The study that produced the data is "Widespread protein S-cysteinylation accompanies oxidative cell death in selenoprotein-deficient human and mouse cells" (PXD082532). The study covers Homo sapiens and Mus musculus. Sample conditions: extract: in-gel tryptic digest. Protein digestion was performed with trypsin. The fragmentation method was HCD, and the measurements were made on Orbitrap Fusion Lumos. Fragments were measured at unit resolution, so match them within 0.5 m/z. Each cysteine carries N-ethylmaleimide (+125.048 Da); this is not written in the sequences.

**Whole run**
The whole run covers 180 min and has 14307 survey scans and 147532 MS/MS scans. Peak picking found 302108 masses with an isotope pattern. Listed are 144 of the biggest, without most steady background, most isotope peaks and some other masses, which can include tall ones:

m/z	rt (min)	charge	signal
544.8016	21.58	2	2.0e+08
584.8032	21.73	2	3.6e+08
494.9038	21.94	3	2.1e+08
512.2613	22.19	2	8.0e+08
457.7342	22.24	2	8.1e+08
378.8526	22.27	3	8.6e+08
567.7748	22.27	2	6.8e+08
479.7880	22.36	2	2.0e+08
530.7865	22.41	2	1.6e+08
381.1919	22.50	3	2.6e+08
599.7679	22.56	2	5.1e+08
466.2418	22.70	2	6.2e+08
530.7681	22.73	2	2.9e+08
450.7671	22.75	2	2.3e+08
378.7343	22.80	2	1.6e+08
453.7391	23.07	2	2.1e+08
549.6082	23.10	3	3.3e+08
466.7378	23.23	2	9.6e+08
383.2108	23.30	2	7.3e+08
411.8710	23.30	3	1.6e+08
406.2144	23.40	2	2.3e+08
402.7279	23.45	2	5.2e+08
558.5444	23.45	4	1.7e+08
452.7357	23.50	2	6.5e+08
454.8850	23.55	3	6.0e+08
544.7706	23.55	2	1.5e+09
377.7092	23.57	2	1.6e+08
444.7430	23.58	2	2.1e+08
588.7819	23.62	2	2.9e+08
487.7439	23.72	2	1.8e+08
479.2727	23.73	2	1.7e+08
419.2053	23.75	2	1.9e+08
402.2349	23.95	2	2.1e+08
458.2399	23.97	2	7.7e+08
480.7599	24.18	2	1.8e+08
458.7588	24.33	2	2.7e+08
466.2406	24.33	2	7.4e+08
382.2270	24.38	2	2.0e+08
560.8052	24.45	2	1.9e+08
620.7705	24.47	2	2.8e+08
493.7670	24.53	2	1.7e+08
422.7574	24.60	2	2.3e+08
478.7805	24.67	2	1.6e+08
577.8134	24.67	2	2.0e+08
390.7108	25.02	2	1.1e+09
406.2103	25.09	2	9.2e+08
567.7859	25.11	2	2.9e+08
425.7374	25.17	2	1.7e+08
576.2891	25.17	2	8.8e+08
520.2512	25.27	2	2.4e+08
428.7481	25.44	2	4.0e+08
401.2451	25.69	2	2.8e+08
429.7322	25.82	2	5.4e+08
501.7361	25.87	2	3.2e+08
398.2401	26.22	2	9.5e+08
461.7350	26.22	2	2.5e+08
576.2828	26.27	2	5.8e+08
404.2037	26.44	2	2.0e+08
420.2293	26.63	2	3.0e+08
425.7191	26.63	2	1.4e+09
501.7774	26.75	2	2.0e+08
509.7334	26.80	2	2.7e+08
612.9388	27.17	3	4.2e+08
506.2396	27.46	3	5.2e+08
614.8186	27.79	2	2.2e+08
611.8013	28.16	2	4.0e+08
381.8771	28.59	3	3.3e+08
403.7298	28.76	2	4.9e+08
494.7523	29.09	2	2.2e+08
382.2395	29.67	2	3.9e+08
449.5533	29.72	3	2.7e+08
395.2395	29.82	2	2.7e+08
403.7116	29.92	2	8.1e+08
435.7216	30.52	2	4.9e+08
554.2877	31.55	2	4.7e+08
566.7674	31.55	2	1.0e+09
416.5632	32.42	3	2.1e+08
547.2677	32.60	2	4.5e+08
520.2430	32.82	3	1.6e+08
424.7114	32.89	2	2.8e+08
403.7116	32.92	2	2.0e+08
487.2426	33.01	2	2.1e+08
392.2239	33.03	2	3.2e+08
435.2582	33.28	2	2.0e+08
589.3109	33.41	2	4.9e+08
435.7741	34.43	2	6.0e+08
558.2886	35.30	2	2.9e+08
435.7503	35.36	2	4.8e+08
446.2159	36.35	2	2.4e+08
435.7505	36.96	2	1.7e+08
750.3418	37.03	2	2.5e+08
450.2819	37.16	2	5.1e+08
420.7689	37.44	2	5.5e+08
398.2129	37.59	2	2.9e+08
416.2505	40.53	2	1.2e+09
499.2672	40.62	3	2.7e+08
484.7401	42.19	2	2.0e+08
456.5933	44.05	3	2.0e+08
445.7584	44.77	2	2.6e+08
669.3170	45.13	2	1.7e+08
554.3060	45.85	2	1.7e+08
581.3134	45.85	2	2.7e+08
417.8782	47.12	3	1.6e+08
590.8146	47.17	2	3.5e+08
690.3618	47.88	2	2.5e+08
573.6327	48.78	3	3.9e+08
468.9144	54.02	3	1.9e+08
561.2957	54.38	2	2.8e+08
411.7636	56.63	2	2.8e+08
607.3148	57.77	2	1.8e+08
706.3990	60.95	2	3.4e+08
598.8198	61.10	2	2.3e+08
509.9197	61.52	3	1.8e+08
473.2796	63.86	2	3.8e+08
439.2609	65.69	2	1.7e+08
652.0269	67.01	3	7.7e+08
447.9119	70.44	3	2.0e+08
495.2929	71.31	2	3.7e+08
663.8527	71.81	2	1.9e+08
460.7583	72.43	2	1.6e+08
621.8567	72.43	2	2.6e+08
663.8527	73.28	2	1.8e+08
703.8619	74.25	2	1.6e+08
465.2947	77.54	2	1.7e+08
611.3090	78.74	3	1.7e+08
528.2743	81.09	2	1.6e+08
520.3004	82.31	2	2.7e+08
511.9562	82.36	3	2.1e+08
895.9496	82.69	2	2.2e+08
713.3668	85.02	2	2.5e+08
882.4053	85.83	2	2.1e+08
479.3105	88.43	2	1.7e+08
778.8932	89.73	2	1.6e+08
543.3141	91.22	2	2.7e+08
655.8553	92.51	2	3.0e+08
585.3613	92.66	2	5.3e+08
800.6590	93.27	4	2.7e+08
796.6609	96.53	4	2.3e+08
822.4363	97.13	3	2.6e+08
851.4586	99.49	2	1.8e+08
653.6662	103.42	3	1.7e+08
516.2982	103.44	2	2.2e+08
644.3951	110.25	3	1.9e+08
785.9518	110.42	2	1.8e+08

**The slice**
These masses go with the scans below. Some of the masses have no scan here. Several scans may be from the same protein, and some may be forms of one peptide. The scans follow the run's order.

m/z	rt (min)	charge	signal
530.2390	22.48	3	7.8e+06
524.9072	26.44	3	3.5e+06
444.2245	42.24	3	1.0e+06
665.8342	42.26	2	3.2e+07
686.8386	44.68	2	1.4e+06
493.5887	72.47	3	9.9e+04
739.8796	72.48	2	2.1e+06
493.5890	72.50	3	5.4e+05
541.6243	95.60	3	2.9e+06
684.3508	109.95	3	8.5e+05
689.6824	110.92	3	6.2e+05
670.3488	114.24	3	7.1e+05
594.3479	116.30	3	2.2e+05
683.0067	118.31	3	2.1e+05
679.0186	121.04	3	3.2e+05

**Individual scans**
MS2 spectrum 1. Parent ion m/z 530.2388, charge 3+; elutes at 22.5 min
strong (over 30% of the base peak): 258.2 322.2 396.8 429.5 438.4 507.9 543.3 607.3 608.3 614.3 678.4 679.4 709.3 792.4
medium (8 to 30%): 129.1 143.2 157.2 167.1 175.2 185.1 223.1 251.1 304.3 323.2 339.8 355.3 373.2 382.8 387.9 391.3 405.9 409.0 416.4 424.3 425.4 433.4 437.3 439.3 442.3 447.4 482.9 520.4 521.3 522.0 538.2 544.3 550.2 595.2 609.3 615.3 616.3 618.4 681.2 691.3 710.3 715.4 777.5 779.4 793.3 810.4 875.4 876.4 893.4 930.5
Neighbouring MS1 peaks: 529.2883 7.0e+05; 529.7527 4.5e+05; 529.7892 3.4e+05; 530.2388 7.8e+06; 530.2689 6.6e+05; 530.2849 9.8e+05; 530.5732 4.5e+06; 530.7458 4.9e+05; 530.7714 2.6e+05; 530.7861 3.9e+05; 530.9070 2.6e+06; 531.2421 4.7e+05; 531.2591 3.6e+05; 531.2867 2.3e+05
Best hit: (+42.01)-AAHSEGNTTAGLDM(+15.99)R
Probability correct: 70%
Ions assigned: 157.2 a2 or y1-H2O, 167.1 b2-H2O, 175.2 y1, 185.1 b2, 322.2 y2 or b3, 339.8 y6^2, 355.3 b7^2, 396.8 b8-H2O^2, 405.9 b8^2, 437.3 y3, 447.4 b9-H2O^2, 482.9 b10-H2O^2, 520.4 b11^2, 538.2 b5, 550.2 y4, 595.2 b6, 607.3 y5, 608.3 y5 13C, 678.4 y6, 679.4 y6 13C, 691.3 b7-H2O, 709.3 b7, 710.3 b7 13C, 779.4 y7, 792.4 b8-H2O, 793.3 b8-H2O 13C, 810.4 b8, 893.4 b9-H2O

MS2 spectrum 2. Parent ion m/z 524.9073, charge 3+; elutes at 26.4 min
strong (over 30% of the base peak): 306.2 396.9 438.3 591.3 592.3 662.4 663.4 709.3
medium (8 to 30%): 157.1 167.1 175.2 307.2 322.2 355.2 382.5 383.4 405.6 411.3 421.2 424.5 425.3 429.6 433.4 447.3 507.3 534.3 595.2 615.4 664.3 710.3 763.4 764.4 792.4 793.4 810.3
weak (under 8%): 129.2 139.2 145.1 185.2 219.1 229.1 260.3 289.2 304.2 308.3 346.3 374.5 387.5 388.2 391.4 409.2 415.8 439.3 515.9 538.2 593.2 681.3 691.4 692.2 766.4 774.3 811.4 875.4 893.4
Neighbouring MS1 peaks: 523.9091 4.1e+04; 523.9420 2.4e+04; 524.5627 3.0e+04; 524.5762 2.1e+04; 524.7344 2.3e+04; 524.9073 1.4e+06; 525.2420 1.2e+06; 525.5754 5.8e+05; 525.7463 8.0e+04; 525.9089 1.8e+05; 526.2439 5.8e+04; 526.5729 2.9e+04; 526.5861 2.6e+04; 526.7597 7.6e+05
Best hit: (+42.01)-AAHSEGNTTAGLDMR
Probability correct: 75%
Ions assigned: 157.1 a2 or y1-H2O, 167.1 b2-H2O, 175.2 y1, 185.2 b2, 289.2 y2-NH3, 304.2 b3-H2O, 306.2 y2, 322.2 b3, 355.2 b7^2, 382.5 y7^2, 396.9 b8-H2O^2, 405.6 b8^2, 409.2 b4, 421.2 y3, 447.3 b9-H2O^2, 534.3 y4, 538.2 b5, 591.3 y5, 592.3 y5 13C, 595.2 b6, 662.4 y6, 663.4 y6 13C, 709.3 b7, 710.3 b7 13C, 763.4 y7, 764.4 y7 13C, 792.4 b8-H2O, 793.4 b8-H2O 13C, 810.3 b8, 811.4 b8 13C, 893.4 b9-H2O

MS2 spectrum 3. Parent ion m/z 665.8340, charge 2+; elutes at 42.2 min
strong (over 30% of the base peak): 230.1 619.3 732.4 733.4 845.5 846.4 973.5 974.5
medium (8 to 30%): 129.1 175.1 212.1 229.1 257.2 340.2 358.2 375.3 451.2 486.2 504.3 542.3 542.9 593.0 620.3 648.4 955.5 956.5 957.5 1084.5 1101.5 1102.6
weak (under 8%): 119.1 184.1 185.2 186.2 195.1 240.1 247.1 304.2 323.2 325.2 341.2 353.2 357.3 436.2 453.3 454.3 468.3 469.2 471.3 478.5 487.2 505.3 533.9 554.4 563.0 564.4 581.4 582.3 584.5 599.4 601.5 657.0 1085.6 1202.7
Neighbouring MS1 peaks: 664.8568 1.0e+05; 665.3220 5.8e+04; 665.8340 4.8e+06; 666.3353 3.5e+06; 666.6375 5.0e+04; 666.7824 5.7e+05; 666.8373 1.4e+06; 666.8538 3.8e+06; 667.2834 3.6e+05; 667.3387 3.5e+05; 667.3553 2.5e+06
Best hit: GATQQILDEAER
Probability correct: 99%
Ions assigned: 129.1 b2, 175.1 y1, 212.1 b3-H2O, 230.1 b3, 304.2 y2, 340.2 b4-H2O, 357.3 y3-H2O, 358.2 b4, 375.3 y3, 468.3 b5-H2O, 486.2 b5, 504.3 y4, 505.3 y4 13C, 542.3 y9-H2O^2, 581.4 b6-H2O, 593.0 y10-H2O^2, 599.4 b6, 619.3 y5, 620.3 y5 13C, 657.0 parent-H2O^2, 732.4 y6, 733.4 y6 13C, 845.5 y7, 846.4 y7 13C, 955.5 y8-H2O, 956.5 b9, 957.5 b9 13C, 973.5 y8, 974.5 y8 13C, 1084.5 y9-NH3, 1085.6 y9-NH3 13C, 1101.5 y9, 1102.6 y9 13C, 1202.7 y10

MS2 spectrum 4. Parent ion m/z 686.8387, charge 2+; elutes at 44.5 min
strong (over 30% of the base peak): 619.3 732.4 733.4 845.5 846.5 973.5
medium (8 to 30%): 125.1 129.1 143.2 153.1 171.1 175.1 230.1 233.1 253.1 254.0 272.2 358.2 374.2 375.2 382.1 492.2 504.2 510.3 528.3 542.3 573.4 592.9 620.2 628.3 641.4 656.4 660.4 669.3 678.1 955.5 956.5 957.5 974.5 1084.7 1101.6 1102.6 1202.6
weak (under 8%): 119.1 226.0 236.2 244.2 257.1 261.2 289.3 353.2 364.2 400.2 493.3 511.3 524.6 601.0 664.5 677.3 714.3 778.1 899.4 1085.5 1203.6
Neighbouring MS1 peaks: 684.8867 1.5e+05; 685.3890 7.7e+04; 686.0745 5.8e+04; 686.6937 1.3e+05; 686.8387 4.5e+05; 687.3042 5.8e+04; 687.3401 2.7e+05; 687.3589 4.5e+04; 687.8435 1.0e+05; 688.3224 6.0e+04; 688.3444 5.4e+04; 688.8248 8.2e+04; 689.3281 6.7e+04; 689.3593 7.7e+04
Compared with scan 3, the neutral mass is about 42.01 Da heavier. The peaks in common include that scan's y3, y4, y5, y6, y7, y8, y9 and y10. Moved by the same mass: scan 3's b2 to 171.1, b3 to 272.2, b4 to 400.2, b5 to 528.3, b6 to 641.4.
Best hit: (+42.01)-GATQQILDEAER
Probability correct: 80%
Ions assigned: 143.2 a2, 153.1 b2-H2O, 171.1 b2, 175.1 y1, 244.2 a3, 272.2 b3, 358.2 y3-NH3, 375.2 y3, 382.1 b4-H2O, 400.2 b4, 504.2 y4, 510.3 b5-H2O, 528.3 b5, 619.3 y5, 620.2 y5 13C, 628.3 y11-H2O^2, 641.4 b6, 678.1 parent-H2O^2, 714.3 y6-H2O, 732.4 y6, 733.4 y6 13C, 845.5 y7, 846.5 y7 13C, 955.5 y8-H2O, 956.5 y8-NH3, 957.5 y8-NH3 13C, 973.5 y8, 974.5 y8 13C, 1101.6 y9, 1102.6 y9 13C, 1202.6 y10, 1203.6 y10 13C

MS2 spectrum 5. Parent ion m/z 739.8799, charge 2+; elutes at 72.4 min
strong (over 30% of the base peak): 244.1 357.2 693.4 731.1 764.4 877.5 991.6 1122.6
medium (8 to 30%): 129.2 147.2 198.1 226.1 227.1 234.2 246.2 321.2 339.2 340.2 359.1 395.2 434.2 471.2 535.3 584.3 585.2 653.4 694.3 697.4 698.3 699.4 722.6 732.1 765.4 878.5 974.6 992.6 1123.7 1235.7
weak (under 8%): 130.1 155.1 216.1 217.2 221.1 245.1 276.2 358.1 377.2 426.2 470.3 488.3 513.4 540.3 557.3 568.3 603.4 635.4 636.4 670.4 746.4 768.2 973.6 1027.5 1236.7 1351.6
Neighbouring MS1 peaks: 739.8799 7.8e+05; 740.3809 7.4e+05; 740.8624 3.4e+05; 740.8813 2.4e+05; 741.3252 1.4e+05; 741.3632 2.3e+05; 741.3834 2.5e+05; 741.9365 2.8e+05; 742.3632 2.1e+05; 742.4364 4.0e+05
Best hit: QDLMNIAGTTLSSK
Probability correct: 99%
Ions assigned: 129.2 y1-H2O, 147.2 y1, 226.1 b2-H2O, 234.2 y2, 244.1 b2, 321.2 y3, 339.2 b3-H2O, 340.2 b3-NH3, 357.2 b3, 358.1 b3 13C, 434.2 y4, 470.3 b4-H2O, 471.2 b4-NH3, 488.3 b4, 535.3 y5, 584.3 b5-H2O, 585.2 b5-NH3, 636.4 y6, 693.4 y7, 694.3 y7 13C, 697.4 b6-H2O, 698.3 b6-NH3, 699.4 b6-NH3 13C, 731.1 parent-H2O^2, 746.4 y8-H2O, 764.4 y8, 765.4 y8 13C, 768.2 b7-H2O, 877.5 y9, 878.5 y9 13C, 973.6 y10-H2O, 974.6 y10-NH3, 991.6 y10, 992.6 y10 13C, 1027.5 b10-H2O, 1122.6 y11, 1123.7 y11 13C, 1235.7 y12, 1236.7 y12 13C

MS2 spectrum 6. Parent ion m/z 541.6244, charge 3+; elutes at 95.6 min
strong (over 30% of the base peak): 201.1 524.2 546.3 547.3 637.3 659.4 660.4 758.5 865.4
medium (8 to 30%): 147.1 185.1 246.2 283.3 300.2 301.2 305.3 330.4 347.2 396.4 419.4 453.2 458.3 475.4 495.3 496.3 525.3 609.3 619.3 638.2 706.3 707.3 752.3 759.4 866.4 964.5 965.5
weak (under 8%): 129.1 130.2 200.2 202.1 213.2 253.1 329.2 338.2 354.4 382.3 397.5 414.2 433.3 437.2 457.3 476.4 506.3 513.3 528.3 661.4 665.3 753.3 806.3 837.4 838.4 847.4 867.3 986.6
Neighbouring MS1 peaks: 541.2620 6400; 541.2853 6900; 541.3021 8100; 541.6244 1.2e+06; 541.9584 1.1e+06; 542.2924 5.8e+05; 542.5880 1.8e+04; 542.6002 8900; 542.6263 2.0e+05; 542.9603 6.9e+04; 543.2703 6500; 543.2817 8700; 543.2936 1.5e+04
Best hit: SLHDALCVLAQTVK
Probability correct: 99%
Ions assigned: 129.1 y1-H2O, 130.2 y1-NH3, 147.1 y1, 201.1 b2, 246.2 y2, 329.2 y3-H2O, 330.4 y6^2, 338.2 b3, 347.2 y3, 433.3 b7^2, 453.2 b4, 457.3 y4-H2O, 458.3 y4-NH3, 475.4 y4, 476.4 y4 13C, 506.3 b5-H2O, 524.2 b5, 525.3 b5 13C, 528.3 y5-H2O, 546.3 y5, 547.3 y5 13C, 609.3 a6, 619.3 b6-H2O, 637.3 b6, 638.2 b6 13C, 659.4 y6, 660.4 y6 13C, 758.5 y7, 759.4 y7 13C, 847.4 b7-H2O, 865.4 b7, 866.4 b7 13C, 964.5 b8, 965.5 b8 13C, 986.6 y8

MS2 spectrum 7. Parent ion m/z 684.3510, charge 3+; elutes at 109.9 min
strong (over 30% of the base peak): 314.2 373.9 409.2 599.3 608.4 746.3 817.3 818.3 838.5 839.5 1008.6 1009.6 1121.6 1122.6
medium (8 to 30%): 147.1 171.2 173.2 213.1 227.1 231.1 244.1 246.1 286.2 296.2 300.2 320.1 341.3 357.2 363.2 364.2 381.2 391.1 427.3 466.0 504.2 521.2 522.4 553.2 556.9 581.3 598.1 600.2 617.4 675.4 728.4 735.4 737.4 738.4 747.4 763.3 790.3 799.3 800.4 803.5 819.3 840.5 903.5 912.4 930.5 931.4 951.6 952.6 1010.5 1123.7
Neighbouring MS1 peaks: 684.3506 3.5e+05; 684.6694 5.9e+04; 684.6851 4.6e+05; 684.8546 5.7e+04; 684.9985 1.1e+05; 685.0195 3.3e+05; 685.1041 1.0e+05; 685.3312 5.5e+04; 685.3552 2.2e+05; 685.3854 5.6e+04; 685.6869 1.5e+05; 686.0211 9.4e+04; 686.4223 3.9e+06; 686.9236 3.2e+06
Best hit: (+26.02)-EGTIGDM(+15.99)AILGITESFQVK
Probability correct: 70%
Ions assigned: 147.1 y1, 213.1 b2, 246.1 y2, 286.2 a3, 314.2 b3, 357.2 y3-NH3, 409.2 b4-H2O or b8^2, 427.3 b4, 466.0 b9^2, 521.2 y4, 581.3 b6-H2O, 599.3 b6, 600.2 b6 13C, 608.4 y5, 728.4 b7-H2O, 737.4 y6, 738.4 y6 13C, 746.3 b7, 747.4 b7 13C, 799.3 b8-H2O, 817.3 b8, 818.3 b8 13C, 838.5 y7, 903.5 b17^2, 912.4 b9-H2O, 930.5 b9, 931.4 b9 13C, 951.6 y8, 1008.6 y9, 1009.6 y9 13C, 1121.6 y10, 1122.6 y10 13C

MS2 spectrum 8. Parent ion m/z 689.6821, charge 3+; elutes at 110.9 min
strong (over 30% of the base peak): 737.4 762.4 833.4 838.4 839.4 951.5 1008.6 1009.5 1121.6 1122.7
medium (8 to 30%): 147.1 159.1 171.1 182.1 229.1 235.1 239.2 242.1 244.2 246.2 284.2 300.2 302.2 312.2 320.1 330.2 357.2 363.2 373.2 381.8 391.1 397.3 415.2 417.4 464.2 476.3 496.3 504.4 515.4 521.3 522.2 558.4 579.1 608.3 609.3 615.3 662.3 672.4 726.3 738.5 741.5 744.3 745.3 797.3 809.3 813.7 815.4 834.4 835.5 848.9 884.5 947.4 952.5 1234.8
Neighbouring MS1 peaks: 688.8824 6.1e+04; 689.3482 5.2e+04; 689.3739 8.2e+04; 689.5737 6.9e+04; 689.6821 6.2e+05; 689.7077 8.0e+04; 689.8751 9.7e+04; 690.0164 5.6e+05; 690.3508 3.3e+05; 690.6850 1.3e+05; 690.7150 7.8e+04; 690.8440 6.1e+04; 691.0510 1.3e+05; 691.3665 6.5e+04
Best hit: (+42.01)-EGTIGDM(+15.99)AILGITESFQVK
Probability correct: 75%
Ions assigned: 147.1 y1, 229.1 b2, 246.2 y2, 302.2 a3, 312.2 b3-H2O, 330.2 b3, 357.2 y3-NH3, 476.3 y8^2, 521.3 y4, 608.3 y5, 609.3 y5 13C, 615.3 b6, 737.4 y6, 738.5 y6 13C, 744.3 b7-H2O, 762.4 b7, 815.4 b8-H2O, 833.4 b8, 834.4 b8 13C, 838.4 y7, 839.4 y7 13C, 951.5 y8, 952.5 y8 13C, 1008.6 y9, 1009.5 y9 13C, 1121.6 y10, 1122.7 y10 13C, 1234.8 y11

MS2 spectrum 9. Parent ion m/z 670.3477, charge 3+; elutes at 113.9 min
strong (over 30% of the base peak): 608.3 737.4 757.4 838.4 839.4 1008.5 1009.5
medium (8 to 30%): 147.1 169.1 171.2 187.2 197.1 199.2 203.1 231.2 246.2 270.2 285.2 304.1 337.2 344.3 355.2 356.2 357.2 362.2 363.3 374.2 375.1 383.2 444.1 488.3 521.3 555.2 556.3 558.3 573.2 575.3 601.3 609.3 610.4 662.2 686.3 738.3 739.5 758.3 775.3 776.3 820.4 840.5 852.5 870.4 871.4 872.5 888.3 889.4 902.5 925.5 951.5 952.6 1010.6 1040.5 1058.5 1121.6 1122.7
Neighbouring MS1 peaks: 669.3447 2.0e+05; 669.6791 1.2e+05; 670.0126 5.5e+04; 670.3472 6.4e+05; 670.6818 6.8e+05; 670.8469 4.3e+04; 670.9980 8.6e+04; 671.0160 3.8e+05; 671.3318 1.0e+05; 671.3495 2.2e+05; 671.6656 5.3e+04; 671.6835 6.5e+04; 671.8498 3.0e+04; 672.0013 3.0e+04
Best hit: EGTIGDMAILGITESFQVK
Probability correct: 99%
Ions assigned: 147.1 y1, 246.2 y2, 357.2 y3-NH3, 374.2 y3, 383.2 b4-H2O, 521.3 y4, 555.2 b6-H2O, 573.2 b6, 608.3 y5, 609.3 y5 13C, 686.3 b7-H2O, 737.4 y6, 738.3 y6 13C, 757.4 b8-H2O, 758.3 b8-H2O 13C, 775.3 b8, 820.4 y7-H2O, 838.4 y7, 839.4 y7 13C, 870.4 b9-H2O, 871.4 b9-H2O 13C, 888.3 b9, 889.4 b9 13C, 951.5 y8, 952.6 y8 13C, 1008.5 y9, 1009.5 y9 13C, 1040.5 b11-H2O, 1058.5 b11, 1121.6 y10

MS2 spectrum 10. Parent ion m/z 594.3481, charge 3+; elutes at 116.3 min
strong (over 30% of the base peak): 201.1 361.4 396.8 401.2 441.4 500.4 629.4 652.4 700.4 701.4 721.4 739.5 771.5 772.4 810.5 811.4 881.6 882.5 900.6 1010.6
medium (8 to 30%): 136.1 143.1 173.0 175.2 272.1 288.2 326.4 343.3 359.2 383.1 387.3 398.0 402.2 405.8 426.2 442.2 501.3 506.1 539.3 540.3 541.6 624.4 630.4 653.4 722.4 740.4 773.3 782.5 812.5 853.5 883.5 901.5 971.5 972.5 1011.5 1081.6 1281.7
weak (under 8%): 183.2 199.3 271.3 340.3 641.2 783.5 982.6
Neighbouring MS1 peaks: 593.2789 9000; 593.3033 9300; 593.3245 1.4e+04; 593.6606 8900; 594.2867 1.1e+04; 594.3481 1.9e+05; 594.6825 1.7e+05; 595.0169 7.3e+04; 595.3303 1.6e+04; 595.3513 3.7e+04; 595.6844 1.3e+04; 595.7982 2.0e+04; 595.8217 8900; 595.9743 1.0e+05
Best hit: (+42.01)-RQVLLSAAEAAEVILR
Probability correct: 60%
Ions assigned: 175.2 y1, 199.3 b1, 271.3 y2-NH3, 288.2 y2, 401.2 y3, 402.2 y3 13C, 405.8 b7^2, 426.2 b3, 441.4 b8^2, 500.4 y4, 501.3 y4 13C, 506.1 b9^2, 539.3 b4, 540.3 b4 13C, 541.6 b10^2, 624.4 a5, 629.4 y5, 630.4 y5 13C, 641.2 b12^2, 652.4 b5, 653.4 b5 13C, 700.4 y6, 701.4 y6 13C, 721.4 b6-H2O, 739.5 b6, 740.4 b6 13C, 771.5 y7, 772.4 y7 13C, 782.5 a7, 810.5 b7, 811.4 b7 13C, 881.6 b8, 882.5 b8 13C, 900.6 y8, 901.5 y8 13C, 971.5 y9, 972.5 y9 13C, 982.6 a9, 1010.6 b9, 1011.5 b9 13C, 1081.6 b10, 1281.7 b12

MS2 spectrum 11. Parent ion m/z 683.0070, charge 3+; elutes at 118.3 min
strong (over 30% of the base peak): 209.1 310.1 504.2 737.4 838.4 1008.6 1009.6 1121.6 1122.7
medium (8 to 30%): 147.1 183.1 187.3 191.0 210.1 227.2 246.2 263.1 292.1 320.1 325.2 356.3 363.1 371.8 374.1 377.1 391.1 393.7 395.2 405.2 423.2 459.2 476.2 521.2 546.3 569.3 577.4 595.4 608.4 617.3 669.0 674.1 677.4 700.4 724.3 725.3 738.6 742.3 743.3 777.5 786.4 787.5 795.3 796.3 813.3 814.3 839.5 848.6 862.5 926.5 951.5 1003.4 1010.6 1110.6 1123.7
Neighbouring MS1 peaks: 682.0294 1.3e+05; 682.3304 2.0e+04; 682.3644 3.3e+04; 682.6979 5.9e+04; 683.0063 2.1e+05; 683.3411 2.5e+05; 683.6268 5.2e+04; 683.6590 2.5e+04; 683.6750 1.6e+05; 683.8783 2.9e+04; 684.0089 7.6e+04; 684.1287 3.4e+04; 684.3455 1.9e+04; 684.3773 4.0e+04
Compared with scan 9, the neutral mass is about 37.98 Da heavier. The peaks in common include scan 9's y3, y4, y5, y6, y7, y8, y9 and y10. Moved by the same mass: that scan's b8 to 813.3, b9 to 926.5.
Best hit: EGTIGDM(+15.99)AILGITESFQVK + a sodium ion in place of a proton (+21.982 Da) (site open)
Probability correct: 90%
Ions assigned: 147.1 y1, 191.0 b2-H2O, 209.1 b2, 246.2 y2, 292.1 b3-H2O, 310.1 b3, 356.3 y3-H2O, 374.1 y3, 395.2 a4, 405.2 b4-H2O, 423.2 b4, 521.2 y4, 595.4 b6, 608.4 y5, 737.4 y6, 738.6 y6 13C, 742.3 b7, 795.3 b8-H2O, 796.3 b8-H2O 13C, 813.3 b8, 838.4 y7, 839.5 y7 13C, 926.5 b9, 951.5 y8, 1008.6 y9, 1009.6 y9 13C, 1121.6 y10, 1122.7 y10 13C

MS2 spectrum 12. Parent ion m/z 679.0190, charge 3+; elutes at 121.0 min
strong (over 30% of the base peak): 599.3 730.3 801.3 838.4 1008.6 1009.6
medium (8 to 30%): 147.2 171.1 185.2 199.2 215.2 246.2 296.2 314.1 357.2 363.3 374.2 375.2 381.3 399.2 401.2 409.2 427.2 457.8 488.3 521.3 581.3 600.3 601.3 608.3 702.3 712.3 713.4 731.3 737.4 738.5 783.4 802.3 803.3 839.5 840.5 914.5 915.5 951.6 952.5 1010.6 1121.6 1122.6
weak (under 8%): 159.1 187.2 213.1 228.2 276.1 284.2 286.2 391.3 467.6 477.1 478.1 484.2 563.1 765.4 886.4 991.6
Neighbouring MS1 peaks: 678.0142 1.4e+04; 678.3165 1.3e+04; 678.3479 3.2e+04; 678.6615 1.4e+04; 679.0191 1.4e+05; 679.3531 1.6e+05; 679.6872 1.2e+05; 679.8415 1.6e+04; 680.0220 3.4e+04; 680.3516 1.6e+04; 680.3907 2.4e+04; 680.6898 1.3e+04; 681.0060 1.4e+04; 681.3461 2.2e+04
Against scan 9, this peptide measures about 26.01 Da heavier. Recurring here: that scan's y3, y4, y5, y6, y7, y8, y9 and y10. Moved by the same mass: scan 9's b8 to 801.3, b9 to 914.5.
Best hit: (+26.02)-EGTIGDMAILGITESFQVK
Probability correct: 90%
Ions assigned: 147.2 y1, 185.2 a2, 213.1 b2, 228.2 y2-H2O, 246.2 y2, 286.2 a3, 296.2 b3-H2O, 314.1 b3, 357.2 y3-NH3, 374.2 y3, 399.2 a4, 409.2 b4-H2O, 427.2 b4, 457.8 b9^2, 484.2 b5, 521.3 y4, 581.3 b6-H2O, 599.3 b6 or b12^2, 608.3 y5, 702.3 a7, 712.3 b7-H2O, 730.3 b7, 731.3 b7 13C, 737.4 y6, 783.4 b8-H2O, 801.3 b8, 802.3 b8 13C, 838.4 y7, 839.5 y7 13C, 914.5 b9, 915.5 b9 13C, 951.6 y8, 952.5 y8 13C, 991.6 y9-NH3, 1008.6 y9, 1009.6 y9 13C, 1121.6 y10, 1122.6 y10 13C

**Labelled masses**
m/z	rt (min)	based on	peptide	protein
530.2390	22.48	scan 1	(+42.01)-AAHSEGNTTAGLDM(+15.99)R (uncertain)	CCT2, if the peptide is right
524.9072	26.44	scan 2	(+42.01)-AAHSEGNTTAGLDMR (uncertain)	CCT2, if the peptide is right
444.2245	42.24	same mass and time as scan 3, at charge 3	GATQQILDEAER	CCT2
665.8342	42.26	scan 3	GATQQILDEAER	CCT2
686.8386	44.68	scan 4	(+42.01)-GATQQILDEAER (uncertain)	CCT2, if the peptide is right
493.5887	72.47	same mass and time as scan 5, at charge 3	QDLMNIAGTTLSSK	CCT2
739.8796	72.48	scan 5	QDLMNIAGTTLSSK	CCT2
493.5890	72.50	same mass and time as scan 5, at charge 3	QDLMNIAGTTLSSK	CCT2
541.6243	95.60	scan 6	SLHDALCVLAQTVK	CCT2
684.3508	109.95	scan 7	(+26.02)-EGTIGDM(+15.99)AILGITESFQVK (uncertain)	CCT2, if the peptide is right
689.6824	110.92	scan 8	(+42.01)-EGTIGDM(+15.99)AILGITESFQVK (uncertain)	CCT2, if the peptide is right
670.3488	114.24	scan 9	EGTIGDMAILGITESFQVK	CCT2
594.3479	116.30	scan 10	(+42.01)-RQVLLSAAEAAEVILR (uncertain)	CCT2, if the peptide is right
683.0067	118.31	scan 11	EGTIGDM(+15.99)AILGITESFQVK with a sodium ion in place of a proton (+21.982 Da) (unlocalised)	CCT2
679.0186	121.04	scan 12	(+26.02)-EGTIGDMAILGITESFQVK	CCT2

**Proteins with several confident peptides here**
- Scans 3, 5, 6, 9, 11 and 12: 4 peptides of T-complex protein 1 subunit beta (CCT2, P78371, Homo sapiens). These scans cover residues 157-170, 377-402 and 482-500 of its 535 residues. Scans 1, 2, 4, 7, 8 and 10 may belong here too.